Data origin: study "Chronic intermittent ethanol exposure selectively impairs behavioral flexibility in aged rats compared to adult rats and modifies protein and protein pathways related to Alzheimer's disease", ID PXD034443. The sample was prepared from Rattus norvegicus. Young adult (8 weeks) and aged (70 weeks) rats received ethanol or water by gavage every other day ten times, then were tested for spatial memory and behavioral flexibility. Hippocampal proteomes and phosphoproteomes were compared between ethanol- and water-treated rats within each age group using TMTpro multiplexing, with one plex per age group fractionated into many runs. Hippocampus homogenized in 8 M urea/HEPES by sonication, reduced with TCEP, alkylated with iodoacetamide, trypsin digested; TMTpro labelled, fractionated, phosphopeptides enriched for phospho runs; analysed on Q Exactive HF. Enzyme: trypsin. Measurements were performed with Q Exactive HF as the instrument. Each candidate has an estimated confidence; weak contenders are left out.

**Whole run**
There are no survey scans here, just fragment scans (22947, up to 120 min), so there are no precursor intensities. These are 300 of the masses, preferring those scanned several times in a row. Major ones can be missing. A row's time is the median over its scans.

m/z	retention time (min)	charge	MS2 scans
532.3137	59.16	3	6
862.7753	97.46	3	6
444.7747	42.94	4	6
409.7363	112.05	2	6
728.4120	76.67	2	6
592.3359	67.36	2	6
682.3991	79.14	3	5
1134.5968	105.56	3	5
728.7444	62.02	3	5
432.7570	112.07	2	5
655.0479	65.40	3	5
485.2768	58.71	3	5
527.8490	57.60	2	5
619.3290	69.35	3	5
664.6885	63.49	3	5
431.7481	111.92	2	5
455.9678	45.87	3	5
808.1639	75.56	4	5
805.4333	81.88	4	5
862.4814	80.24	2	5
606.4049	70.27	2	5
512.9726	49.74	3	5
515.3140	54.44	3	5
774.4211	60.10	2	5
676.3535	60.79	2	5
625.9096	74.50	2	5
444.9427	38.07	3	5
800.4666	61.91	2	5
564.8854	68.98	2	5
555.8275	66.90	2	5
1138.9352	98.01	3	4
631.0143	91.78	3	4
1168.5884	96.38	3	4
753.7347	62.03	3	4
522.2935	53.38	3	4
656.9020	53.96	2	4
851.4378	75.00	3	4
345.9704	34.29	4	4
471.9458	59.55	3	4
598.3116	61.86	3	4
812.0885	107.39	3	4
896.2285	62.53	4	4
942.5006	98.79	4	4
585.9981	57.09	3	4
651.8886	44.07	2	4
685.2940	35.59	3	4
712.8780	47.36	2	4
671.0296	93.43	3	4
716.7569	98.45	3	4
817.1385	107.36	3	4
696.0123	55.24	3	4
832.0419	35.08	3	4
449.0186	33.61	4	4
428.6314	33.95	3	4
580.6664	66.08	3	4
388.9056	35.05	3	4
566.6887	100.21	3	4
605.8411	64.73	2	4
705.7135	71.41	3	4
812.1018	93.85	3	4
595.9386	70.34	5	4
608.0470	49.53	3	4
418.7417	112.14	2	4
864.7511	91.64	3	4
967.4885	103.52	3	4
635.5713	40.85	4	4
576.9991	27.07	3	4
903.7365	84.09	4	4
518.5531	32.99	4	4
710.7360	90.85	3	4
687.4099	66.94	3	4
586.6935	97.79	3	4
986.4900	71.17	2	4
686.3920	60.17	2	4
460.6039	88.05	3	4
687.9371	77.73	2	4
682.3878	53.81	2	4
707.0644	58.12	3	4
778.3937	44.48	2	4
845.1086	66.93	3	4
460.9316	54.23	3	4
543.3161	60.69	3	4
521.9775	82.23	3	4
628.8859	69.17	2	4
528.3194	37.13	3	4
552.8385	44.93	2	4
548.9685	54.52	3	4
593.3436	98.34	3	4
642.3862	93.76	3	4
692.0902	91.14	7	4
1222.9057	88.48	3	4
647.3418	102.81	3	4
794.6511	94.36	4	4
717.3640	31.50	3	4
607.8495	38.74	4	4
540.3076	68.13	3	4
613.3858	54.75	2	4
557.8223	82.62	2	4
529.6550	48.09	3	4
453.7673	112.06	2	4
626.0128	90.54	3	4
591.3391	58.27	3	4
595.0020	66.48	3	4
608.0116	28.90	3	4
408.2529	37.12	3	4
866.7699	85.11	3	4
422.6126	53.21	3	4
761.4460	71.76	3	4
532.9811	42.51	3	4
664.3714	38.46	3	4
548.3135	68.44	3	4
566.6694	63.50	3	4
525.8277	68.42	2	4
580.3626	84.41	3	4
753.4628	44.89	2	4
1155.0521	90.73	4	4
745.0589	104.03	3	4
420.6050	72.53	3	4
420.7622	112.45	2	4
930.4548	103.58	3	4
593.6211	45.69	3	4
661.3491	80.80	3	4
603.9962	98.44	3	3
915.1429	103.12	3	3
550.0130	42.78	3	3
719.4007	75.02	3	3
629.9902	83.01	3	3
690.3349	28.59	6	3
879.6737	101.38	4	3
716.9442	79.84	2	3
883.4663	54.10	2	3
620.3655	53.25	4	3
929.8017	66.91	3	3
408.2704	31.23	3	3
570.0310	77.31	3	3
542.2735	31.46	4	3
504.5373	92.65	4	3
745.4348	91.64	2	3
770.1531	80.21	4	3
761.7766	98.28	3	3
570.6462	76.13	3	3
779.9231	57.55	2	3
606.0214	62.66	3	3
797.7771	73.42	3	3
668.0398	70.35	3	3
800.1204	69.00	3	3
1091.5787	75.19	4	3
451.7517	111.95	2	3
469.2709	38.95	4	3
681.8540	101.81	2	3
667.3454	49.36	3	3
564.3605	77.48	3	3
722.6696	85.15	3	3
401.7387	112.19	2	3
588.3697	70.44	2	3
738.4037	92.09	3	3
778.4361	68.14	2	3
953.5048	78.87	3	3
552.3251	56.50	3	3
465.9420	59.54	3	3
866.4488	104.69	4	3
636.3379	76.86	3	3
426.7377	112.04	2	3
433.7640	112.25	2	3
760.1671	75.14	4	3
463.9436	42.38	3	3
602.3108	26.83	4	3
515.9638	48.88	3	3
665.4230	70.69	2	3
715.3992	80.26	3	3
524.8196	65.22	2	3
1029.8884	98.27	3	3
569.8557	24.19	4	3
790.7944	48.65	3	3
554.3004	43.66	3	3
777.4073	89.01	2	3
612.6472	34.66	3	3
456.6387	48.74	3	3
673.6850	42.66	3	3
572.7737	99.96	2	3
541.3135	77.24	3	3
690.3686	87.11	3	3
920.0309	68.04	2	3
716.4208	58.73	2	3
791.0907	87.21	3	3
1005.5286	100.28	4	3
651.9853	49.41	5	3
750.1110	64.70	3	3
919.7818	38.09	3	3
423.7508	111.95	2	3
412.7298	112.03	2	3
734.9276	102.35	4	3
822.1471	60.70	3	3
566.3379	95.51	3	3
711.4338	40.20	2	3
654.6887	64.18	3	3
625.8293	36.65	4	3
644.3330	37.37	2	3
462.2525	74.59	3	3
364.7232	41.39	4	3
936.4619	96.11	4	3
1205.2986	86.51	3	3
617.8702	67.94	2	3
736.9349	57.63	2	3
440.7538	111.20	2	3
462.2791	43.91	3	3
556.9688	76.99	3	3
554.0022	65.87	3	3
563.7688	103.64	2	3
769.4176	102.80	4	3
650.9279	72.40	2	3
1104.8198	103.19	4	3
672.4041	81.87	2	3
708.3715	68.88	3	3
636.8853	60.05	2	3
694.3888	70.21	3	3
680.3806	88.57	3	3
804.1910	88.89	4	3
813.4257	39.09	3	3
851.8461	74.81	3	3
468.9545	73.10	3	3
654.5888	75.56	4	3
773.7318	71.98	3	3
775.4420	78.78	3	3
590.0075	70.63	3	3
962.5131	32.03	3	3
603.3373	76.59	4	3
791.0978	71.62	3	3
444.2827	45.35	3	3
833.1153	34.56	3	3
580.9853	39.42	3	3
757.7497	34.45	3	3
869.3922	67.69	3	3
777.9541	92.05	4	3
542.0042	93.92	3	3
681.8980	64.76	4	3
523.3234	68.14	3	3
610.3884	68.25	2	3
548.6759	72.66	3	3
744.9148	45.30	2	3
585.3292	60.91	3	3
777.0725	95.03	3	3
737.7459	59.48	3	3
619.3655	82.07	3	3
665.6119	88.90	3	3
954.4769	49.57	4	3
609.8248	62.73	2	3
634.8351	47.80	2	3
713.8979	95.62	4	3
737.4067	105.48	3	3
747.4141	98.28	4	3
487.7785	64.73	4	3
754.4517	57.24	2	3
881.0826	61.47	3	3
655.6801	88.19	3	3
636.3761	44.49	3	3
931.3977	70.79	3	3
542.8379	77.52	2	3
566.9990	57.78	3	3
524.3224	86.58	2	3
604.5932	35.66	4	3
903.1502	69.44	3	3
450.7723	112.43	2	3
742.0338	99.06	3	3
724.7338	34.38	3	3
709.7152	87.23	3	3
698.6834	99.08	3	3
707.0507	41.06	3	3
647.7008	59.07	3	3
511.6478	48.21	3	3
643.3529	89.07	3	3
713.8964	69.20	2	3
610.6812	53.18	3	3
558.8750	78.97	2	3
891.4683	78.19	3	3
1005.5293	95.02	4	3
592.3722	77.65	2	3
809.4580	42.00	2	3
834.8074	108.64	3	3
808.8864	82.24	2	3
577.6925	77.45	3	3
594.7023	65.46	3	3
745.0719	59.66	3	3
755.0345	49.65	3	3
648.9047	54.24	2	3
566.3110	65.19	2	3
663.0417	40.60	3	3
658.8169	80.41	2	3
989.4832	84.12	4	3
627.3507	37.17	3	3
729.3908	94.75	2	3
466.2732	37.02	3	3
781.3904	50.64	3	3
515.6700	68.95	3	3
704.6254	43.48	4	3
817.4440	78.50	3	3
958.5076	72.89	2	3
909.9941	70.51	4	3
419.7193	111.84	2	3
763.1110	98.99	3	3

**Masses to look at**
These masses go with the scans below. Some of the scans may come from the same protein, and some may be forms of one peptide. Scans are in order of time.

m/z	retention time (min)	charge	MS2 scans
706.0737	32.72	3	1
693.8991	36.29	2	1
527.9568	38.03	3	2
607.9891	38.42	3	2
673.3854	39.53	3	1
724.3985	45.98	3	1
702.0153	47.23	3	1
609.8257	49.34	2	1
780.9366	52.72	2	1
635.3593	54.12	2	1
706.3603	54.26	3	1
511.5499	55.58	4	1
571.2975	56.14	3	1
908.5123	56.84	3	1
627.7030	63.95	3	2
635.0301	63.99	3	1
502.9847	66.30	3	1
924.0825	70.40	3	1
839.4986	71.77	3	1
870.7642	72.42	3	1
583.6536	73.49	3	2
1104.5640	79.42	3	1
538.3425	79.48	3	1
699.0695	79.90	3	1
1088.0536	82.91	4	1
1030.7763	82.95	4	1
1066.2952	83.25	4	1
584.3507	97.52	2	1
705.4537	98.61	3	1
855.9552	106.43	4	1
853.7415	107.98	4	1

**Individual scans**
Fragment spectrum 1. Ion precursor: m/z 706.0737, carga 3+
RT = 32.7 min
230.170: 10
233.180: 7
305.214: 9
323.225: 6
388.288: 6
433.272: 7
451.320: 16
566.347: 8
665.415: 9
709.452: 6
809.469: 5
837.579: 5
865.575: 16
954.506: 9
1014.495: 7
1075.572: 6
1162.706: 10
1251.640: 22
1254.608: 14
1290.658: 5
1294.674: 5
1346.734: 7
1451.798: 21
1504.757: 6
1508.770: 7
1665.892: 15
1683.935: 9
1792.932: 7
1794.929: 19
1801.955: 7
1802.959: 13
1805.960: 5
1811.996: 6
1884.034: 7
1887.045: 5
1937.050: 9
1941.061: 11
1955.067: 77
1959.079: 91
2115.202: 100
Fragment ions: 451.32 [y1] | 566.35 [y2] | 665.42 [y3] | 954.51 [y6] | 1251.64 [y9] | 1683.94 [y10] | 433.27 [b1] | 865.58 [b2] | 1162.71 [b5] | 1451.80 [b8] | 1665.89 [b10] | 837.58 [a2] | 305.21 [cleaved tag]
Sequence: (+304.21)-QK(+304.21)PAESSDVDK(+304.21) (0.99)
From: Heat shock protein 105 kDa (Hsph1, Q66HA8)

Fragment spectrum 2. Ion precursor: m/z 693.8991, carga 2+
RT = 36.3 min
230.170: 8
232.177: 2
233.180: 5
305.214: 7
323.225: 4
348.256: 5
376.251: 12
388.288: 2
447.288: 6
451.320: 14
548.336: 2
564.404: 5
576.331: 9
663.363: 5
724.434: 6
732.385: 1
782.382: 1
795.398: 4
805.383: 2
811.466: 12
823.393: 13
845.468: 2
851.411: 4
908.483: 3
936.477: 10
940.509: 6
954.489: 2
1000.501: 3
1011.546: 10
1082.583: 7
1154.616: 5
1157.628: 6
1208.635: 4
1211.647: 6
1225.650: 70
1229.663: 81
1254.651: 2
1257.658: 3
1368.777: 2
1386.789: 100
Fragment ions: 451.32 [y1] | 564.40 [y2] | 724.43 [y3] | 811.47 [y4] | 940.51 [y5] | 1011.55 [y6] | 376.25 [b1] | 447.29 [b2] | 576.33 [b3] | 663.36 [b4] | 823.39 [b5] | 936.48 [b6] | 805.38 [b5-H2O] | 348.26 [a1] | 548.34 [a3] | 795.40 [a5] | 908.48 [a6] | 1386.79 [precursor] | 305.21 [cleaved tag]
Sequence: (+304.21)-AAESC(+57.02)IK(+304.21) (0.99)
From: Cannabinoid receptor 1 (Cnr1, P20272)

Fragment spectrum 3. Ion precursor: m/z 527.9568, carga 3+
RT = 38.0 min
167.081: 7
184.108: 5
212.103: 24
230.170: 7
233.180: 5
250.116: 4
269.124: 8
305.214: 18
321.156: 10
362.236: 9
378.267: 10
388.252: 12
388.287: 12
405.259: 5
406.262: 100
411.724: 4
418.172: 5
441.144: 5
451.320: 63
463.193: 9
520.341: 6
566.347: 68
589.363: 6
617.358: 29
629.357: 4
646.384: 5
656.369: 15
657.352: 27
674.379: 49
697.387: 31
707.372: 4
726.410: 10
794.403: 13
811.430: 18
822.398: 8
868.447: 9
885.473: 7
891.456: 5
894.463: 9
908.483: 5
Fragment ions: 451.32 [y1] | 566.35 [y2] | 697.39 [y3] | 811.43 [y4] | 908.48 [y5] | 406.26 [b1] | 617.36 [b3] | 674.38 [b4] | 885.47 [b6] | 794.40 [y4-NH3] | 891.46 [y5-NH3] | 656.37 [b4-H2O] | 657.35 [b4-NH3] | 868.45 [b6-NH3] | 378.27 [a1] | 589.36 [a3] | 646.38 [a4] | 184.11 [int. PN-CO] | 212.10 [int. PN] | 269.12 [int. PNG] | 305.21 [cleaved tag]
Sequence: (+304.21)-TPNGPNMDK(+304.21) (0.99)
From: Heat shock protein 105 kDa (Hsph1, Q66HA8)

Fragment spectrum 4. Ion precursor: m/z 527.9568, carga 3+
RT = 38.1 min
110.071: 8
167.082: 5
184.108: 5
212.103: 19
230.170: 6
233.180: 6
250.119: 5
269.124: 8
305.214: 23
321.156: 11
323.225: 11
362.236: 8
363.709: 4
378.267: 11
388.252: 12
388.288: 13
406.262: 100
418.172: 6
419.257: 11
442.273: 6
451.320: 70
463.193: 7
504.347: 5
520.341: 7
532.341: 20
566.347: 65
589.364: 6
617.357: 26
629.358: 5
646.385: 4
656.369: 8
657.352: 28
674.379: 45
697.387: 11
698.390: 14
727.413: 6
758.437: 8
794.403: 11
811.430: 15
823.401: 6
The same precursor as scan 3 and at about the same time. Shared peaks include scan 3's b1, b3, b4, y1, y2, y3 and y4.
Fragment ions: 451.32 [y1] | 566.35 [y2] | 697.39 [y3] | 811.43 [y4] | 406.26 [b1] | 617.36 [b3] | 674.38 [b4] | 794.40 [y4-NH3] | 656.37 [b4-H2O] | 657.35 [b4-NH3] | 378.27 [a1] | 589.36 [a3] | 646.39 [a4] | 184.11 [int. PN-CO] | 212.10 [int. PN] | 269.12 [int. PNG] | 305.21 [cleaved tag]
Sequence: (+304.21)-TPNGPNMDK(+304.21) (0.99)
From: Heat shock protein 105 kDa (Hsph1, Q66HA8)

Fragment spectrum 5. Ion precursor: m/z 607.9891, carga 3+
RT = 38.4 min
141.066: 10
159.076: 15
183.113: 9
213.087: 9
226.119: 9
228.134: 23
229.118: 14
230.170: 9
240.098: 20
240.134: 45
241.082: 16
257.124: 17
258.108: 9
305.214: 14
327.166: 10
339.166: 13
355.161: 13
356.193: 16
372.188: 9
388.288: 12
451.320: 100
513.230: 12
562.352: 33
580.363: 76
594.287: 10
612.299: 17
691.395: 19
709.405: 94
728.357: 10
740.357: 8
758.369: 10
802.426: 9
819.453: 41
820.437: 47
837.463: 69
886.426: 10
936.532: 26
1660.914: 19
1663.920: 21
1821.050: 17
Fragment ions: 451.32 [y1] | 580.36 [y2] | 709.41 [y3] | 837.46 [y4] | 936.53 [y5] | 159.08 [b2] | 758.37 [b8] | 886.43 [b9] | 562.35 [y2-H2O] | 691.40 [y3-H2O] | 819.45 [y4-H2O] | 820.44 [y4-NH3] | 141.07 [b2-H2O] | 240.13 [b3-H2O] | 513.23 [b6-H2O] | 612.30 [b7-H2O] | 740.36 [b8-H2O] | 228.13 [int. VQ] | 229.12 [int. VE] | 240.10 [int. QE-H2O] | 257.12 [int. QQ] | 258.11 [int. QE] | 356.19 [int. VQQ] | 372.19 [int. GSVQ] | 305.21 [cleaved tag]
Sequence: GTVEGSVQQVQEEK(+304.21) (0.99)
From: PHD finger protein 24 (Phf24, A0A8I6GMB9)

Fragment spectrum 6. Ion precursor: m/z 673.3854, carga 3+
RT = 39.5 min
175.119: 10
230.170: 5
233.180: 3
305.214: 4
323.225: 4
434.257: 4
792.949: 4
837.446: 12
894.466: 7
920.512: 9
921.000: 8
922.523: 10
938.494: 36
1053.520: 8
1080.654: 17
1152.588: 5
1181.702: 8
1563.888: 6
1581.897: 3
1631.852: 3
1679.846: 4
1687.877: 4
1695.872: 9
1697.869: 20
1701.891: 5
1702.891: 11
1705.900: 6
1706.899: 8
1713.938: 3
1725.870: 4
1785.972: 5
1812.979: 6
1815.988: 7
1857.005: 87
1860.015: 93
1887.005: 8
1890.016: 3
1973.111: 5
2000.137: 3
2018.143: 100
Fragment ions: 175.12 [y1] | 837.45 [y7] | 938.49 [y8] | 1053.52 [y9] | 1152.59 [y10] | 792.95 [y11 2+] | 434.26 [b1] | 1080.65 [b4] | 1181.70 [b5] | 1581.90 [b9] | 922.52 [b11 2+] | 1563.89 [b9-H2O] | 2018.14 [precursor] | 305.21 [cleaved tag]
Sequence: (+304.21)-EK(+304.21)VDTPTTTVYR (0.99)
From: threonine--tRNA ligase (Tars3, A0A8I6AAW1)

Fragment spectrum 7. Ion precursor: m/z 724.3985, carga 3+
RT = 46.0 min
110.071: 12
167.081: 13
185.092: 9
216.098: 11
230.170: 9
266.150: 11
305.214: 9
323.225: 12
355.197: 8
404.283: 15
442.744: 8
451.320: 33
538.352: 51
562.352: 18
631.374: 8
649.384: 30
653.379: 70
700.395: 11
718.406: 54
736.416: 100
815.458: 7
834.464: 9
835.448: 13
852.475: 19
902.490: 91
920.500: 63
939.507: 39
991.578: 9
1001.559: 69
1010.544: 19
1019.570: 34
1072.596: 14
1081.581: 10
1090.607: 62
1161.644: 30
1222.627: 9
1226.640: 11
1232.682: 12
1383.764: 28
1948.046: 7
Fragment ions: 451.32 [y1] | 538.35 [y2] | 653.38 [y3] | 852.48 [y5] | 939.51 [y6] | 1010.54 [y7] | 1081.58 [y8] | 404.28 [b1] | 562.35 [b3] | 649.38 [b4] | 736.42 [b5] | 920.50 [b7] | 1019.57 [b8] | 1090.61 [b9] | 1161.64 [b10] | 1232.68 [b11] | 834.46 [y5-H2O] | 835.45 [y5-NH3] | 631.37 [b4-H2O] | 815.46 [b6-H2O] | 902.49 [b7-H2O] | 1001.56 [b8-H2O] | 1072.60 [b9-H2O] | 991.58 [a8] | 167.08 [int. SP-H2O] | 185.09 [int. SP] | 216.10 [int. SQ] | 355.20 [int. PSVA] | 305.21 [cleaved tag]
Sequence: (+304.21)-VSASSPSVAAASQADSK(+304.21) (0.99)
From: Glucocorticoid receptor (Nr3c1, P06536)

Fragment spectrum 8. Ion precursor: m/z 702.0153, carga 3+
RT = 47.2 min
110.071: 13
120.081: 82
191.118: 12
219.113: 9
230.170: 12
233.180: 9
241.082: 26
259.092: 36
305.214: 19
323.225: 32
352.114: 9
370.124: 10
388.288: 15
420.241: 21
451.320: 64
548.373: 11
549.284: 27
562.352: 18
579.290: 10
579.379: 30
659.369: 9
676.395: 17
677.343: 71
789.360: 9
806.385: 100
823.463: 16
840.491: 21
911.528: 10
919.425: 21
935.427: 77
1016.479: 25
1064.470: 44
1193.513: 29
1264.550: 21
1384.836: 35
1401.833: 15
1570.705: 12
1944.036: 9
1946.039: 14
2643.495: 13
Fragment ions: 451.32 [y1] | 579.38 [y2] | 840.49 [y4] | 911.53 [y5] | 420.24 [b1] | 549.28 [b2] | 677.34 [b3] | 806.39 [b4] | 935.43 [b5] | 1064.47 [b6] | 1193.51 [b7] | 1264.55 [b8] | 562.35 [y2-NH3] | 676.40 [y3-NH3] | 823.46 [y4-NH3] | 789.36 [b4-NH3] | 191.12 [int. AF-CO] | 219.11 [int. AF] | 241.08 [int. EE-H2O] | 259.09 [int. EE] | 120.08 [F immonium] | 305.21 [cleaved tag]
Sequence: (+304.21)-DEQEEEEAFNQK(+304.21) (0.99)
From: Voltage-dependent R-type calcium channel subunit alpha-1E (Cacna1e, Q07652)

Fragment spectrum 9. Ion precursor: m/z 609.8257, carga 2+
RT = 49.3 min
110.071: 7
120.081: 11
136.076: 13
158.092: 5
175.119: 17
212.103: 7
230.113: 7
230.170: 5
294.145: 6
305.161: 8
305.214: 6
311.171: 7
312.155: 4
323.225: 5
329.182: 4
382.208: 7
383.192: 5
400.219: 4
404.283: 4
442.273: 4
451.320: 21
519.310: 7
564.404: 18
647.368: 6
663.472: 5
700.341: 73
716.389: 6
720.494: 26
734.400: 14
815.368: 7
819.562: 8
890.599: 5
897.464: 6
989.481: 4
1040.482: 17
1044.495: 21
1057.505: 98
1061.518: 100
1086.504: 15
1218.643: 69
Fragment ions: 175.12 [y1] | 700.34 [y6] | 815.37 [y7] | 404.28 [b1] | 519.31 [b2] | 647.37 [b4] | 734.40 [b5] | 897.46 [b6] | 158.09 [y1-NH3] | 305.16 [y2-NH3] | 716.39 [b5-H2O] | 1218.64 [precursor] | 120.08 [F immonium] | 136.08 [Y immonium] | 305.21 [cleaved tag]
Sequence: (+304.21)-VDGASYFR (0.99)
From: Voltage-dependent R-type calcium channel subunit alpha-1E (Cacna1e, Q07652)

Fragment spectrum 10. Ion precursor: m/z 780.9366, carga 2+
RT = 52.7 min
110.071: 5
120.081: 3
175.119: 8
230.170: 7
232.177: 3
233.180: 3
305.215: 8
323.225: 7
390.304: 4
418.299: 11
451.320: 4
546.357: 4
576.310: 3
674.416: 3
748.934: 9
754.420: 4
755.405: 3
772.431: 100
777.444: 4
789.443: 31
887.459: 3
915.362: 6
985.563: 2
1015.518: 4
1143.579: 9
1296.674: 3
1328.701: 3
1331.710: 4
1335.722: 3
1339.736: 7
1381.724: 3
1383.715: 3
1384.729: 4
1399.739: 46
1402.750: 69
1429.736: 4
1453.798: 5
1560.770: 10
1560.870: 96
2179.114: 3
Fragment ions: 175.12 [y1] | 576.31 [y6] | 772.43 [y8] | 887.46 [y9] | 1015.52 [y10] | 1143.58 [y11] | 418.30 [b1] | 546.36 [b2] | 674.42 [b3] | 789.44 [b4] | 985.56 [b6] | 754.42 [y8-H2O] | 755.41 [y8-NH3] | 390.30 [a1] | 1560.87 [precursor] | 305.22 [cleaved tag]
Sequence: (+304.21)-LQQDPVSGLSGR (0.99)
From: Voltage-dependent R-type calcium channel subunit alpha-1E (Cacna1e, Q07652)

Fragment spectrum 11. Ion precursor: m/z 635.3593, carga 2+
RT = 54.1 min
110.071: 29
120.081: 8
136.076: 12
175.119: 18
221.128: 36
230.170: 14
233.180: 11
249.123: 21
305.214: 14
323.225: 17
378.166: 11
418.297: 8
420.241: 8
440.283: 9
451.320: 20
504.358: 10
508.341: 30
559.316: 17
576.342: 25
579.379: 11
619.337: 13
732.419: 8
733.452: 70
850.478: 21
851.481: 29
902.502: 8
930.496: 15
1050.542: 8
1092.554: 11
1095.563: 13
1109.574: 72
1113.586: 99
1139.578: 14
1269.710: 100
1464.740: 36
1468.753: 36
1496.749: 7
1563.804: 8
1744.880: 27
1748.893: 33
Fragment ions: 175.12 [y1] | 850.48 [y8] | 420.24 [b1] | 619.34 [b4] | 732.42 [b5] | 1269.71 [precursor] | 136.08 [Y immonium] | 305.21 [cleaved tag]
Sequence: (+304.21)-DGAAILSYR (0.90)
From: Nuclear pore membrane glycoprotein 210 (Nup210, P11654)

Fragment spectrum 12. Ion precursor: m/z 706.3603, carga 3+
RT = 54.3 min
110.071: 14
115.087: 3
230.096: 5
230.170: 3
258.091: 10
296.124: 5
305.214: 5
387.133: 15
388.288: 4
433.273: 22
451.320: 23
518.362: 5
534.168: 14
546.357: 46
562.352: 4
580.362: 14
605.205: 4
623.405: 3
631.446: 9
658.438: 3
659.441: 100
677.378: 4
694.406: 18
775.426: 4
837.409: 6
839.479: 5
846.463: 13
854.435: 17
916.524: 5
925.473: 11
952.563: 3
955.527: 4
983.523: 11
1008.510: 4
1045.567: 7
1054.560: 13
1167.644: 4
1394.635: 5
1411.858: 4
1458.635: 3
Fragment ions: 451.32 [y1] | 580.36 [y2] | 694.41 [y3] | 854.44 [y4] | 925.47 [y5] | 1458.64 [y9] | 433.27 [b1] | 546.36 [b2] | 659.44 [b3] | 916.52 [b5] | 1045.57 [b6] | 562.35 [y2-H2O] | 677.38 [y3-NH3] | 837.41 [y4-NH3] | 1008.51 [y6-CH4SO] | 1394.64 [y9-CH4SO] | 518.36 [a2] | 631.45 [a3] | 230.10 [int. PC(+57.02)-CO] | 258.09 [int. PC(+57.02)] | 387.13 [int. PC(+57.02)E] | 534.17 [int. PC(+57.02)EM(+15.99)] | 605.21 [int. PC(+57.02)EM(+15.99)A] | 305.21 [cleaved tag]
Sequence: (+304.21)-QLLPC(+57.02)EM(+15.99)AC(+57.02)NEK(+304.21) (0.99)
From: N-acetylneuraminate-9-phosphate synthase (Nans, A0A8I6GKW3)

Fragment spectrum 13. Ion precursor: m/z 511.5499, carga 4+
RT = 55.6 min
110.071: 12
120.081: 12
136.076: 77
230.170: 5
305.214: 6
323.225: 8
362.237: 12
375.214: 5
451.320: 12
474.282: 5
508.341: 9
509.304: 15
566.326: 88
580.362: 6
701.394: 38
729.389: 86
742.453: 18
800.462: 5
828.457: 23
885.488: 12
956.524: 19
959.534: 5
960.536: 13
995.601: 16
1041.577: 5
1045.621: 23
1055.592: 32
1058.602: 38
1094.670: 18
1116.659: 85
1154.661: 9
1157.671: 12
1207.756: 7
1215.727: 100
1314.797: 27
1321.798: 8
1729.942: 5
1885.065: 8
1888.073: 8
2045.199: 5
Fragment ions: 451.32 [y1] | 508.34 [y2] | 742.45 [y4] | 1045.62 [y6] | 1116.66 [y7] | 1215.73 [y8] | 1314.80 [y9] | 362.24 [b1] | 509.30 [b2] | 566.33 [b3] | 729.39 [b4] | 828.46 [b5] | 701.39 [a4] | 800.46 [a5] | 375.21 [int. AFR] | 474.28 [int. VAFR] | 110.07 [H immonium] | 120.08 [F immonium] | 136.08 [Y immonium] | 305.21 [cleaved tag]
Sequence: (+304.21)-GFGYVVAFRPHGK(+304.21) (0.99)
From: Contactin-4 (Cntn4, Q62845)

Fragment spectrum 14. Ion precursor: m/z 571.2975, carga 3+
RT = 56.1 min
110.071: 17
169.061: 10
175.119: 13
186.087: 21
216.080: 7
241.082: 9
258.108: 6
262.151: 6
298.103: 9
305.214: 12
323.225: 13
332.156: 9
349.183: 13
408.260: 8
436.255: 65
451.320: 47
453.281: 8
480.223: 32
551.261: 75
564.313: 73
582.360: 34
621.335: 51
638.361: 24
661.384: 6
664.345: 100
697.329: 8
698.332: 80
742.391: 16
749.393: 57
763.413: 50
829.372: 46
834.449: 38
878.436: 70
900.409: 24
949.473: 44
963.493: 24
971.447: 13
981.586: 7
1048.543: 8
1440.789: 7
Fragment ions: 175.12 [y1] | 262.15 [y2] | 349.18 [y3] | 480.22 [y4] | 551.26 [y5] | 664.35 [y6] | 763.41 [y7] | 834.45 [y8] | 963.49 [y9] | 436.26 [b1] | 564.31 [b2] | 621.34 [b3] | 749.39 [b4] | 878.44 [b5] | 949.47 [b6] | 1048.54 [b7] | 332.16 [y3-NH3] | 408.26 [a1] | 186.09 [int. QG] | 258.11 [int. QE] | 305.21 [cleaved tag]
Sequence: (+304.21)-MQGQEAVLAMSSR (0.99)
From: Splicing factor 3B subunit 3 (Sf3b3, E9PT66)
Another precursor seems to contribute: (+304.21)-YDDMAAC(+57.02)MK(+304.21) [z=3] - 451.32 [y1] | 582.36 [y2] | 698.33 [b3] | 742.39 [y3] | 829.37 [b4] | 900.41 [b5] | 971.45 [b6]

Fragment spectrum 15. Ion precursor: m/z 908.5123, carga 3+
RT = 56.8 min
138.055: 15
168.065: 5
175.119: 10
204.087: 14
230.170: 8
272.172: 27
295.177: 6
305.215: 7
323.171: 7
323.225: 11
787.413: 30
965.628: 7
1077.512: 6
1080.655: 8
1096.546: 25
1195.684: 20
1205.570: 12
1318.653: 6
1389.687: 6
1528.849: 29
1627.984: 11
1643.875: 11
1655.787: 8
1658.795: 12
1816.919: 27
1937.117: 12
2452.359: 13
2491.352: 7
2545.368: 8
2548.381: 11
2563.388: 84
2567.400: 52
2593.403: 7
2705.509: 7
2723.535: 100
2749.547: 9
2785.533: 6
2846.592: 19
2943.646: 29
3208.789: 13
Fragment ions: 175.12 [y1] | 272.17 [y2] | 787.41 [y6] | 1096.55 [y9] | 1528.85 [y10] | 1643.88 [y11] | 965.63 [b3] | 1080.66 [b4] | 1195.68 [b5] | 1627.98 [b6] | 1937.12 [b9] | 2452.36 [b13] | 2723.54 [precursor] | 305.22 [cleaved tag]
Sequence: (+304.21)-K(+304.21)LDDDK(+304.21)PPDIC(+57.02)LEPR (0.99)
From: PHD finger protein 24 (Phf24, A0A8I6GMB9)

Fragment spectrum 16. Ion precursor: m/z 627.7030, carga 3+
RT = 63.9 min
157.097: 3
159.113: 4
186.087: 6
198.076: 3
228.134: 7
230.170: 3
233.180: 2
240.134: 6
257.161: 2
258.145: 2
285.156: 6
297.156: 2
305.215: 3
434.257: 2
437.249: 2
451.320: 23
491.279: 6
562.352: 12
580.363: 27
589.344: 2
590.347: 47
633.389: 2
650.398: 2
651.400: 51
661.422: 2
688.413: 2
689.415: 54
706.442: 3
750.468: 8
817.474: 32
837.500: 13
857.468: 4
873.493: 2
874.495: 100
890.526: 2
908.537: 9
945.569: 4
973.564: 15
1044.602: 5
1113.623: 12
Fragment ions: 451.32 [y1] | 580.36 [y2] | 651.40 [y3] | 750.47 [y4] | 837.50 [y5] | 908.54 [y6] | 434.26 [b1] | 491.28 [b2] | 590.35 [b3] | 689.42 [b4] | 817.47 [b5] | 874.50 [b6] | 973.56 [b7] | 1044.60 [b8] | 633.39 [y3-H2O] | 890.53 [y6-H2O] | 857.47 [b6-NH3] | 1113.62 [b9-H2O] | 562.35 [a3] | 661.42 [a4] | 945.57 [a7] | 157.10 [int. GV] | 186.09 [int. QG] | 228.13 [int. VQ] | 240.13 [int. VAS-H2O] | 258.15 [int. VAS] | 285.16 [int. VQG] | 305.22 [cleaved tag]
Sequence: (+304.21)-EGVVQGVASVAEK(+304.21) (0.99)
From: Beta-synuclein (Sncb, Q63754)

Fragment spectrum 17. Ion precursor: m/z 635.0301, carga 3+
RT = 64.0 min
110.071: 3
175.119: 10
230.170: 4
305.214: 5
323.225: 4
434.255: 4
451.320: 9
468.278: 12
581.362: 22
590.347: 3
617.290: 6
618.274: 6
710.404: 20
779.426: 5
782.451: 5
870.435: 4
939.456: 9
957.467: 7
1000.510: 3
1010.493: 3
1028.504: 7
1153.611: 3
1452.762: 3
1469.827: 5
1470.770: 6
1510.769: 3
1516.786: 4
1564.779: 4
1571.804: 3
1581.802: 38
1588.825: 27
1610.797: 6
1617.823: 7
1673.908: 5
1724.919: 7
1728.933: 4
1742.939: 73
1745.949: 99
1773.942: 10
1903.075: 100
Fragment ions: none made
Sequence: no peptide assigned

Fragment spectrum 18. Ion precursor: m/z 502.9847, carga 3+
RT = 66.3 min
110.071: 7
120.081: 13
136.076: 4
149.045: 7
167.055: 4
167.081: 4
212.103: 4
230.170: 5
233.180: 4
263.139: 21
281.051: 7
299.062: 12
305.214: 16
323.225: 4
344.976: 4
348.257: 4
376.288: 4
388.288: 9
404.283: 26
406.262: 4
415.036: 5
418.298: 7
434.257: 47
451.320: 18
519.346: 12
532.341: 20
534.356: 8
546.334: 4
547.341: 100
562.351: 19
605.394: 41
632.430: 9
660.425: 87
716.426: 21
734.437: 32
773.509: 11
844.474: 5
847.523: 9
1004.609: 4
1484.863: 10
Fragment ions: 451.32 [y1] | 605.39 [y3] | 734.44 [y4] | 847.52 [y5] | 418.30 [b1] | 660.43 [b3] | 773.51 [b4] | 716.43 [y4-H2O] | 632.43 [a3] | 305.21 [cleaved tag]
Sequence: (+304.21)-LLEIEPGK(+304.21) (0.90) or (+304.21)-LELIEPGK(+304.21) (0.10)
From: small monomeric GTPase (Rab39a, D3ZZP2)

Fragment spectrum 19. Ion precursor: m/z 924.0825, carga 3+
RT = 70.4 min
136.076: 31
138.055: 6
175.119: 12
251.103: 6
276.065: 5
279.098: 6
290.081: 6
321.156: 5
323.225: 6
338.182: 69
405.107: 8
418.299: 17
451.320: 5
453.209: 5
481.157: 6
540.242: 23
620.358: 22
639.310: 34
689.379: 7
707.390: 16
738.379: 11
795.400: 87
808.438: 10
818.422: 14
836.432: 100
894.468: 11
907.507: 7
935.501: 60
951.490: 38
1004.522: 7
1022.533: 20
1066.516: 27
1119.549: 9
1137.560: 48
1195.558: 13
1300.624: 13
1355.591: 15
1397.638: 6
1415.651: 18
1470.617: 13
Fragment ions: 175.12 [y1] | 338.18 [y2] | 453.21 [y3] | 540.24 [y4] | 639.31 [y5] | 738.38 [y6] | 795.40 [y7] | 894.47 [y8] | 951.49 [y9] | 1066.52 [y10] | 1195.56 [y11] | 1355.59 [y12] | 1470.62 [y13] | 418.30 [b1] | 620.36 [b3] | 707.39 [b4] | 836.43 [b5] | 935.50 [b6] | 1022.53 [b7] | 1137.56 [b8] | 1300.62 [b9] | 1415.65 [b10] | 321.16 [y2-NH3] | 689.38 [b4-H2O] | 818.42 [b5-H2O] | 1004.52 [b7-H2O] | 1119.55 [b8-H2O] | 1397.64 [b10-H2O] | 808.44 [a5] | 907.51 [a6] | 251.10 [int. DY-CO] | 276.07 [int. DC(+57.02)] | 279.10 [int. DY] | 290.08 [int. C(+57.02)E] | 405.11 [int. DC(+57.02)E] | 481.16 [int. SDYD] | 136.08 [Y immonium]
Sequence: (+304.21)-ISDSEVSDYDC(+57.02)EDGVGVVSDYR (0.99)
From: Regulating synaptic membrane exocytosis protein 2 (Rims2, Q9JIS1)

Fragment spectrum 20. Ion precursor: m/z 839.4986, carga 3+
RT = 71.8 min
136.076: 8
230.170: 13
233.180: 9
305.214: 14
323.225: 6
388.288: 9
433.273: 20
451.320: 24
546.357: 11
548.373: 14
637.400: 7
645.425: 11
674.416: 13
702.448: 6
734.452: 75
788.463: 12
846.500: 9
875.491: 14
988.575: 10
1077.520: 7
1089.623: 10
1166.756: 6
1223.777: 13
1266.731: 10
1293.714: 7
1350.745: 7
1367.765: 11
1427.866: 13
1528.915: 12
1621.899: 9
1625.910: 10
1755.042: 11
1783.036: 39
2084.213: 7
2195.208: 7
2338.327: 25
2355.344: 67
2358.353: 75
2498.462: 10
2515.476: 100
Fragment ions: 451.32 [y1] | 637.40 [y2] | 734.45 [y3] | 1166.76 [y4] | 1223.78 [y5] | 1427.87 [y7] | 1528.92 [y8] | 2084.21 [y13] | 433.27 [b1] | 546.36 [b2] | 674.42 [b3] | 788.46 [b4] | 875.49 [b5] | 988.58 [b6] | 1089.62 [b7] | 1293.71 [b9] | 1350.75 [b10] | 1783.04 [b11] | 1755.04 [a11] | 305.21 [cleaved tag]
Sequence: (+304.21)-QLQNSLTGFGK(+304.21)PWK(+304.21) (0.99)
From: threonine--tRNA ligase (Tars3, A0A8I6AAW1)

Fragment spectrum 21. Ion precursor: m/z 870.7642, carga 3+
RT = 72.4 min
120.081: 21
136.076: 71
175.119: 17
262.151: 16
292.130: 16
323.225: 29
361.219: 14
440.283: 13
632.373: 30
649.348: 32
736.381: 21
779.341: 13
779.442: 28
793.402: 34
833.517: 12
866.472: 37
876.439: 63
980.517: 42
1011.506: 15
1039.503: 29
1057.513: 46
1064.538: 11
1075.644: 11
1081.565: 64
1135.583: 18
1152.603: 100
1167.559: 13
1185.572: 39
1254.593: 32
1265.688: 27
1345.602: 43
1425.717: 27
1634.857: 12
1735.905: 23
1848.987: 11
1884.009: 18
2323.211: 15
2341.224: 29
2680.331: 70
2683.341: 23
Fragment ions: 175.12 [y1] | 262.15 [y2] | 361.22 [y3] | 632.37 [y6] | 779.44 [y7] | 866.47 [y8] | 980.52 [y9] | 1081.57 [y10] | 1152.60 [y11] | 1265.69 [y12] | 1425.72 [y13] | 649.35 [b3] | 736.38 [b4] | 793.40 [b5] | 1057.51 [b7] | 1185.57 [b8] | 1345.60 [b9] | 1064.54 [y10-NH3] | 1135.58 [y11-NH3] | 876.44 [b6-H2O] | 1039.50 [b7-H2O] | 1167.56 [b8-H2O] | 292.13 [int. YQ] | 120.08 [F immonium] | 136.08 [Y immonium]
Sequence: (+304.21)-TQDSGTYQC(+57.02)IATNSFGTIVSR (0.99)
From: Contactin-4 (Cntn4, Q62845)

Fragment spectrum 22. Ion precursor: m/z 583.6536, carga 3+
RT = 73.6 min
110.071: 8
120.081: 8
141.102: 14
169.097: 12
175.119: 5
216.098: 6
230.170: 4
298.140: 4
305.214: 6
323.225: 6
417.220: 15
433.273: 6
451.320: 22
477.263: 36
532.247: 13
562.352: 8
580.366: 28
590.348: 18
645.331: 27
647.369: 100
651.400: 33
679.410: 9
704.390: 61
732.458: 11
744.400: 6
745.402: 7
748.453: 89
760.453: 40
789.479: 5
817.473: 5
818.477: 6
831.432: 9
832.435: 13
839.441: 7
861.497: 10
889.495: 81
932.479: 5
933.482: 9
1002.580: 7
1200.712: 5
Fragment ions: 175.12 [y1] | 417.22 [y3] | 532.25 [y4] | 645.33 [y5] | 744.40 [y6] | 831.43 [y7] | 932.48 [y8] | 477.26 [b2] | 590.35 [b3] | 647.37 [b4] | 704.39 [b5] | 817.47 [b6] | 562.35 [a3] | 789.48 [a6] | 305.21 [cleaved tag] | 818.48 [b6 isotope]
Sequence: (+304.21)-GDIGGLTSVLDNQR (0.99)
From: Voltage-dependent R-type calcium channel subunit alpha-1E (Cacna1e, Q07652)

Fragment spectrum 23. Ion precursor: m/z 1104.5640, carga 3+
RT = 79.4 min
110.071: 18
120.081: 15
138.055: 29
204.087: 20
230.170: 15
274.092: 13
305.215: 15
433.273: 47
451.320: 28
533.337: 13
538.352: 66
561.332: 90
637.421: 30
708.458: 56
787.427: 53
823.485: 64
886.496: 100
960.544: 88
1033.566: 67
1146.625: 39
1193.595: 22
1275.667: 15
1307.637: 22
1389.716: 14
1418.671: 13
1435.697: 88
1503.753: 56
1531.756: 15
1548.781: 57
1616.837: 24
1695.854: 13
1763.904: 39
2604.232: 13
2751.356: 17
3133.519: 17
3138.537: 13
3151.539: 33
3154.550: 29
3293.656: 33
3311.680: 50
Fragment ions: 451.32 [y1] | 538.35 [y2] | 637.42 [y3] | 708.46 [y4] | 823.49 [y5] | 960.54 [y6] | 1146.63 [y7] | 1275.67 [y8] | 1389.72 [y9] | 1503.75 [y10] | 1616.84 [y11] | 1763.90 [y12] | 2751.36 [y20] | 433.27 [b1] | 561.33 [b2] | 787.43 [b4] | 886.50 [b5] | 1033.57 [b6] | 1193.60 [b7] | 1307.64 [b8] | 1435.70 [b9] | 1548.78 [b10] | 1695.85 [b11] | 2604.23 [b18] | 1418.67 [b9-NH3] | 1531.76 [b10-NH3] | 533.34 [a2] | 3311.68 [precursor] | 110.07 [H immonium] | 120.08 [F immonium] | 305.22 [cleaved tag]
Sequence: (+304.21)-QQPEVFC(+57.02)NQIFINNEWHDAVSK(+304.21) (0.99)
From: Aldehyde dehydrogenase, mitochondrial (Aldh2, P11884)

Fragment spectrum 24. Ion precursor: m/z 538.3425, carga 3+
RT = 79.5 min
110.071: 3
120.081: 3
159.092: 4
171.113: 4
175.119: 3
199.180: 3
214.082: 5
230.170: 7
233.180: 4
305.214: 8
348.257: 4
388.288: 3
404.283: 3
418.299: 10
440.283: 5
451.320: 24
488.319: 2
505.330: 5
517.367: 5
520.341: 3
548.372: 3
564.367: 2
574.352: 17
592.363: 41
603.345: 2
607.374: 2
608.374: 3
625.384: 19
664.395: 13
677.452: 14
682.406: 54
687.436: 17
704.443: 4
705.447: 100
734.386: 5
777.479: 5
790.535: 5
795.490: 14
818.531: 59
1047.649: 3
Fragment ions: 451.32 [y1] | 625.38 [y3] | 682.41 [y4] | 795.49 [y5] | 418.30 [b1] | 505.33 [b2] | 592.36 [b3] | 705.45 [b4] | 818.53 [b5] | 520.34 [y2-H2O] | 607.37 [y3-H2O] | 664.40 [y4-H2O] | 777.48 [y5-H2O] | 574.35 [b3-H2O] | 687.44 [b4-H2O] | 564.37 [a3] | 677.45 [a4] | 790.54 [a5] | 171.11 [int. IG] | 305.21 [cleaved tag]
Sequence: (+304.21)-LSSLIIGSSK(+304.21) (0.99)
From: La ribonucleoprotein 4B (Larp4b, A0A8I6AUI4)

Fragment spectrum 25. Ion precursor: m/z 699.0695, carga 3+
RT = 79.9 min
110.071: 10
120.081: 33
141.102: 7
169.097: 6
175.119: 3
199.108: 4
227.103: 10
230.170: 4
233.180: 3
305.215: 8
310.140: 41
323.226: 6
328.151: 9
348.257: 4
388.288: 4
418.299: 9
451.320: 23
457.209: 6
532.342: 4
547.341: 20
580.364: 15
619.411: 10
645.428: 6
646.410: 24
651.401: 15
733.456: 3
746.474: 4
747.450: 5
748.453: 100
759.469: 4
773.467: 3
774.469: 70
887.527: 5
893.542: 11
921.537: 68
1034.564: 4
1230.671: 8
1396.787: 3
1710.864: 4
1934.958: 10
Fragment ions: 451.32 [y1] | 580.36 [y2] | 651.40 [y3] | 748.45 [y4] | 418.30 [b1] | 547.34 [b2] | 646.41 [b3] | 774.47 [b4] | 921.54 [b5] | 1230.67 [b8-H2O] | 746.47 [a4] | 893.54 [a5] | 141.10 [int. PA-CO] | 169.10 [int. PA] | 199.11 [int. PE-CO] | 227.10 [int. PE] | 310.14 [int. PET-H2O] | 328.15 [int. PET] | 120.08 [F immonium] | 305.22 [cleaved tag]
Sequence: (+304.21)-IEVQFPETVPAEK(+304.21) (0.99)
From: Contactin-4 (Cntn4, Q62845)

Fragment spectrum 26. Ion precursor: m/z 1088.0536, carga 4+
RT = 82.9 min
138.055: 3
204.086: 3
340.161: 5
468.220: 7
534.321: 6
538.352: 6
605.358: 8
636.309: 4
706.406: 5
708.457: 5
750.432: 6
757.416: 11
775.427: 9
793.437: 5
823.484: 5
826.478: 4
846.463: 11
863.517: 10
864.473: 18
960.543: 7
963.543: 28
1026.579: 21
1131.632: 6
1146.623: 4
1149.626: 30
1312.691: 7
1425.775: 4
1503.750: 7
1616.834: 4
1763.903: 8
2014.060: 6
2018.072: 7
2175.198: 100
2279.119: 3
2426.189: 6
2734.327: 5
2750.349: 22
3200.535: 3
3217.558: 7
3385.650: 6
Against scan 23, this peptide measures about 1037.52 Da heavier. The peaks in common include scan 23's y2, y4, y5, y6, y7, y10, y11 and y12.
Fragment ions: 538.35 [y2] | 708.46 [y4] | 823.48 [y5] | 960.54 [y6] | 1146.62 [y7] | 1503.75 [y10] | 1616.83 [y11] | 1763.90 [y12] | 2279.12 [y16] | 2426.19 [y17] | 534.32 [b3] | 605.36 [b4] | 706.41 [b5] | 793.44 [b6] | 864.47 [b7] | 963.54 [b8] | 1131.63 [b10] | 2734.33 [y20-NH3] | 3200.54 [y24-H2O] | 775.43 [b6-H2O] | 846.46 [b7-H2O] | 340.16 [int. PNQ] | 468.22 [int. PNQQ] | 636.31 [int. PAPNQQ]
Sequence: (+304.21)-SAAATSAVPAPNQQPEVFC(+57.02)NQIFINNEWHDAVSK(+304.21) (0.99)
From: Aldehyde dehydrogenase, mitochondrial (Aldh2, P11884)

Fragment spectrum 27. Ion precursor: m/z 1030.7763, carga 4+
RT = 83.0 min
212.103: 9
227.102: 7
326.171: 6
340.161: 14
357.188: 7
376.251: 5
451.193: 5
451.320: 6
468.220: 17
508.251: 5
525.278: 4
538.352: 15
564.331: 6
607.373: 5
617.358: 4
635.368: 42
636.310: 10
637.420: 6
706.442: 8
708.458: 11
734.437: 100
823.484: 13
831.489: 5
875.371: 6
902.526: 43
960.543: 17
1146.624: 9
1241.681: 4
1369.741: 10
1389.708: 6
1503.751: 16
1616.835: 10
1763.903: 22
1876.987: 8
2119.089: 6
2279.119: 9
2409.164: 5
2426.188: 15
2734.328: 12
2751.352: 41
Compared with scan 26, this peptide measures about 229.11 Da lighter. Recurring here: that scan's y5, y6, y7, y10, y11, y12, y16 and y17. Shifted by that mass: scan 26's b4 to 376.25 (b1 here), b6 to 564.33 (b3 here), b7 to 635.37 (b4 here), b8 to 734.44 (b5 here), b10 to 902.53 (b7 here).
Fragment ions: 451.32 [y1] | 538.35 [y2] | 637.42 [y3] | 708.46 [y4] | 823.48 [y5] | 960.54 [y6] | 1146.62 [y7] | 1389.71 [y9] | 1503.75 [y10] | 1616.84 [y11] | 1763.90 [y12] | 1876.99 [y13] | 2119.09 [y15] | 2279.12 [y16] | 2426.19 [y17] | 2751.35 [y20] | 376.25 [b1] | 564.33 [b3] | 635.37 [b4] | 734.44 [b5] | 831.49 [b6] | 902.53 [b7] | 1241.68 [b10] | 1369.74 [b11] | 2409.16 [y17-NH3] | 2734.33 [y20-NH3] | 617.36 [b4-H2O] | 607.37 [a4] | 706.44 [a5] | 212.10 [int. PN] | 227.10 [int. PE] | 326.17 [int. PEV] | 340.16 [int. PNQ] | 468.22 [int. PNQQ] | 508.25 [int. PAPNQ] | 636.31 [int. PAPNQQ]
Sequence: (+304.21)-ATSAVPAPNQQPEVFC(+57.02)NQIFINNEWHDAVSK(+304.21) (0.99)
From: Aldehyde dehydrogenase, mitochondrial (Aldh2, P11884)

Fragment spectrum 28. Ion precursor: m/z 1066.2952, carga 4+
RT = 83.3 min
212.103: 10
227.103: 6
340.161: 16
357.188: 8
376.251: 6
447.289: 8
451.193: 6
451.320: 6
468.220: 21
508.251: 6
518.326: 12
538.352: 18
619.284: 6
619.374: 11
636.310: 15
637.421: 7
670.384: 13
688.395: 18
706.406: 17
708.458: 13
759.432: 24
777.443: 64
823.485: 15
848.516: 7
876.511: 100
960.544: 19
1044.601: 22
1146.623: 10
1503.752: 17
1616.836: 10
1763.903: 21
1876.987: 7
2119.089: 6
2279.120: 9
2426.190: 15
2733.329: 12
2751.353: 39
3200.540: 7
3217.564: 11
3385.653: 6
Against scan 26, the neutral mass is about 87.03 Da lighter. Shared peaks include scan 26's y5, y6, y7, y10, y11, y12, y16 and y17. Shifted by that mass: that scan's b3 to 447.29 (b2 here), b4 to 518.33 (b3 here), b5 to 619.37 (b4 here), b6 to 706.41 (b5 here), b7 to 777.44 (b6 here).
Fragment ions: 451.32 [y1] | 538.35 [y2] | 637.42 [y3] | 708.46 [y4] | 823.49 [y5] | 960.54 [y6] | 1146.62 [y7] | 1503.75 [y10] | 1616.84 [y11] | 1763.90 [y12] | 1876.99 [y13] | 2119.09 [y15] | 2279.12 [y16] | 2426.19 [y17] | 2751.35 [y20] | 376.25 [b1] | 447.29 [b2] | 518.33 [b3] | 619.37 [b4] | 706.41 [b5] | 777.44 [b6] | 876.51 [b7] | 1044.60 [b9] | 2733.33 [y20-H2O] | 3200.54 [y24-H2O] | 688.40 [b5-H2O] | 759.43 [b6-H2O] | 848.52 [a7] | 212.10 [int. PN] | 227.10 [int. PE] | 340.16 [int. PNQ] | 468.22 [int. PNQQ] | 508.25 [int. PAPNQ] | 636.31 [int. PAPNQQ]
Sequence: (+304.21)-AAATSAVPAPNQQPEVFC(+57.02)NQIFINNEWHDAVSK(+304.21) (0.99)
From: Aldehyde dehydrogenase, mitochondrial (Aldh2, P11884)

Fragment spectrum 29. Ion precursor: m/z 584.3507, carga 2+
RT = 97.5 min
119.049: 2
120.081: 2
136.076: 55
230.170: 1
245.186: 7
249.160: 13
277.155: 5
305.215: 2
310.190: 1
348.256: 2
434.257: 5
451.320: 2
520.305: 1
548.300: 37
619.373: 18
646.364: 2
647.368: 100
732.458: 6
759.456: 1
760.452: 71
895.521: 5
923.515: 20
Fragment ions: 245.19 [y2] | 434.26 [b1] | 548.30 [b2] | 647.37 [b3] | 760.45 [b4] | 923.52 [b5] | 520.31 [a2] | 619.37 [a3] | 732.46 [a4] | 895.52 [a5] | 249.16 [int. IY-CO] | 277.16 [int. IY] | 136.08 [Y immonium] | 305.22 [cleaved tag]
Sequence: (+304.21)-ENVIYIL (0.95)
From: PHD finger protein 24 (Phf24, A0A8I6GMB9)

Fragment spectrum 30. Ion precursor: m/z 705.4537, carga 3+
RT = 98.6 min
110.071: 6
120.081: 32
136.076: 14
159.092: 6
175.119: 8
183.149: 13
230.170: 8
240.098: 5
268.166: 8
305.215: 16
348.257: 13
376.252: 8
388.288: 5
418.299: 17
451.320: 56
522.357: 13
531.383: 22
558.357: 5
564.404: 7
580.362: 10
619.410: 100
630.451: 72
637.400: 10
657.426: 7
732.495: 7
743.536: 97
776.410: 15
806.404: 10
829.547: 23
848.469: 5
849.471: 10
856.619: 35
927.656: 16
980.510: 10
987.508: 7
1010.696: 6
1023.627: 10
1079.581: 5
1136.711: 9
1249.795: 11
Fragment ions: 451.32 [y1] | 522.36 [y2] | 619.41 [y3] | 732.50 [y4] | 829.55 [y5] | 418.30 [b1] | 531.38 [b2] | 630.45 [b3] | 743.54 [b4] | 856.62 [b5] | 927.66 [b6] | 1010.70 [b7-H2O] | 305.22 [cleaved tag]
Sequence: (+304.21)-LLVILATEQPLPAK(+304.21) (0.99)
From: Nucleotide exchange factor SIL1 (Sil1, Q6P6S4)

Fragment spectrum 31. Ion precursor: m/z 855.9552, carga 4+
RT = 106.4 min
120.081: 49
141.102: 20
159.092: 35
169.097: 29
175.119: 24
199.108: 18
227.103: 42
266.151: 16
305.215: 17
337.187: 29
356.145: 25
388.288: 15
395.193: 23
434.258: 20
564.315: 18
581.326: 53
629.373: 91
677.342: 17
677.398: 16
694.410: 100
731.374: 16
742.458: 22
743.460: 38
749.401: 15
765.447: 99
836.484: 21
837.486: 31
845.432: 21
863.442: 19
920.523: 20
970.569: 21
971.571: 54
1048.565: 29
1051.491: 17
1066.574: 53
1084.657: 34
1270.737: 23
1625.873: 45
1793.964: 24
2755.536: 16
Fragment ions: 175.12 [y1] | 629.37 [y6] | 742.46 [y7] | 970.57 [y9] | 434.26 [b1] | 581.33 [b2] | 694.41 [b3] | 765.45 [b4] | 836.48 [b5] | 1066.57 [b7] | 1048.57 [b7-H2O] | 141.10 [int. PA-CO] | 169.10 [int. PA] | 199.11 [int. EP-CO] | 227.10 [int. EP] | 266.15 [int. PAP] | 337.19 [int. PAPA] | 356.15 [int. EPE] | 395.19 [int. PEPA] | 120.08 [F immonium] | 159.09 [W immonium] | 305.22 [cleaved tag]
Sequence: (+304.21)-EFLAATEPEPAPAPAPEEWLDILGNGLLR (0.90)
From: Peptidyl-prolyl cis-trans isomerase FKBP8 (Fkbp8, Q3B7U9)

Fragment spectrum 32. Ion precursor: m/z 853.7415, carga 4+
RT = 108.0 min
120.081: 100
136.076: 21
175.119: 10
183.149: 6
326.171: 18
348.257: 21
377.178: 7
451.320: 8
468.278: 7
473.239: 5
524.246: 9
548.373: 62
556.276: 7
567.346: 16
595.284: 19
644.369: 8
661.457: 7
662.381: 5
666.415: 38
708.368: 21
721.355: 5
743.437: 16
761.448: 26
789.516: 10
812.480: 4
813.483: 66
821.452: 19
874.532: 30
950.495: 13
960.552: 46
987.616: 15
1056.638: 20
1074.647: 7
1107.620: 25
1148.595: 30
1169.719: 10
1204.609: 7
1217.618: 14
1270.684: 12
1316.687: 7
Fragment ions: 451.32 [y1] | 548.37 [y2] | 661.46 [y3] | 789.52 [y5] | 662.38 [b4] | 761.45 [b5] | 874.53 [b6] | 987.62 [b7] | 1074.65 [b8] | 644.37 [b4-H2O] | 743.44 [b5-H2O] | 1056.64 [b8-H2O] | 1169.72 [b9-H2O] | 348.26 [a1] | 120.08 [F immonium]
Sequence: (+304.21)-AAQSVLISLFELNTPEFTMLLGALPK(+304.21) (0.90)
From: CLIP-associating protein 2 (Clasp2, Q99JD4)

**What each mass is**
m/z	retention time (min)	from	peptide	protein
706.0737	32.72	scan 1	(+304.21)-QK(+304.21)PAESSDVDK(+304.21)	Hsph1
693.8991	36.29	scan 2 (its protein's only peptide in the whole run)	(+304.21)-AAESC(+57.02)IK(+304.21)	Cnr1 (rests on one peptide)
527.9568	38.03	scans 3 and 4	(+304.21)-TPNGPNMDK(+304.21)	Hsph1
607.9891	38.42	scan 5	GTVEGSVQQVQEEK(+304.21)	Phf24
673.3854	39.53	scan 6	(+304.21)-EK(+304.21)VDTPTTTVYR	Tars3
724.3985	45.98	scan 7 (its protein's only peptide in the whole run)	(+304.21)-VSASSPSVAAASQADSK(+304.21)	Nr3c1 (rests on one peptide)
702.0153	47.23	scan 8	(+304.21)-DEQEEEEAFNQK(+304.21)	Cacna1e
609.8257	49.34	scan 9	(+304.21)-VDGASYFR	Cacna1e
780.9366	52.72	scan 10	(+304.21)-LQQDPVSGLSGR	Cacna1e
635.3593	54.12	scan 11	(+304.21)-DGAAILSYR	Nup210
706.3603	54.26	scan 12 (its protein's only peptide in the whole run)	(+304.21)-QLLPC(+57.02)EM(+15.99)AC(+57.02)NEK(+304.21)	Nans (rests on one peptide)
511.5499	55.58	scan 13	(+304.21)-GFGYVVAFRPHGK(+304.21)	Cntn4
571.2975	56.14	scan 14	(+304.21)-MQGQEAVLAMSSR	Sf3b3
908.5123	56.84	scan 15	(+304.21)-K(+304.21)LDDDK(+304.21)PPDIC(+57.02)LEPR	Phf24
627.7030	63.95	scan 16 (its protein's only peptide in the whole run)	(+304.21)-EGVVQGVASVAEK(+304.21)	Sncb (rests on one peptide)
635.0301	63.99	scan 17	unassigned	-
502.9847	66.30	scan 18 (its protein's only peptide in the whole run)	(+304.21)-LLEIEPGK(+304.21)	Rab39a (rests on one peptide)
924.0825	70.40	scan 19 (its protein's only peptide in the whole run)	(+304.21)-ISDSEVSDYDC(+57.02)EDGVGVVSDYR	Rims2 (rests on one peptide)
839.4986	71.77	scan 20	(+304.21)-QLQNSLTGFGK(+304.21)PWK(+304.21)	Tars3
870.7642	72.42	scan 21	(+304.21)-TQDSGTYQC(+57.02)IATNSFGTIVSR	Cntn4
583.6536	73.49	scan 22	(+304.21)-GDIGGLTSVLDNQR	Cacna1e
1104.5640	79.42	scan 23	(+304.21)-QQPEVFC(+57.02)NQIFINNEWHDAVSK(+304.21)	Aldh2
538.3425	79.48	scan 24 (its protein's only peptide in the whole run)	(+304.21)-LSSLIIGSSK(+304.21)	Larp4b (rests on one peptide)
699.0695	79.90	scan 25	(+304.21)-IEVQFPETVPAEK(+304.21)	Cntn4
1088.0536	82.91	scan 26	(+304.21)-SAAATSAVPAPNQQPEVFC(+57.02)NQIFINNEWHDAVSK(+304.21)	Aldh2
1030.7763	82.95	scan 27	(+304.21)-ATSAVPAPNQQPEVFC(+57.02)NQIFINNEWHDAVSK(+304.21)	Aldh2
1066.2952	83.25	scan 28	(+304.21)-AAATSAVPAPNQQPEVFC(+57.02)NQIFINNEWHDAVSK(+304.21)	Aldh2
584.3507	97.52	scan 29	(+304.21)-ENVIYIL	Phf24
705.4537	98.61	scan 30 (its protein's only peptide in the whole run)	(+304.21)-LLVILATEQPLPAK(+304.21)	Sil1 (rests on one peptide)
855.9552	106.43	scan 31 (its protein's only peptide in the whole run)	(+304.21)-EFLAATEPEPAPAPAPEEWLDILGNGLLR	Fkbp8 (rests on one peptide)
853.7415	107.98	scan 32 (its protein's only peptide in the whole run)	(+304.21)-AAQSVLISLFELNTPEFTMLLGALPK(+304.21)	Clasp2 (rests on one peptide)

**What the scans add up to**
- Scans 1, 3 and 4: 2 peptides of Heat shock protein 105 kDa (Hsph1, Q66HA8). These scans cover residues 520-530 and 816-824 of its 858 residues.
- Scans 5, 15 and 29: 3 peptides of PHD finger protein 24 (Phf24, A0A8I6GMB9). These scans cover residues 46-59, 110-124 and 379-385 of its 400 residues.
- Scans 6 and 20: 2 peptides of threonine--tRNA ligase (Tars3, A0A8I6AAW1). These scans cover residues 309-320 and 585-598 of its 790 residues.
- Scans 8, 9, 10 and 22: 4 peptides of Voltage-dependent R-type calcium channel subunit alpha-1E (Cacna1e, Q07652). These scans cover residues 403-410, 666-677, 809-822 and 1873-1884 of its 2222 residues.
- Scans 13, 21 and 25: 3 peptides of Contactin-4 (Cntn4, Q62845). These scans cover residues 92-112, 227-239 and 732-744 of its 1026 residues.
- Scans 23, 26, 27 and 28: 4 peptides of Aldehyde dehydrogenase, mitochondrial (Aldh2, P11884). These scans cover residues 20-53 of its 519 residues.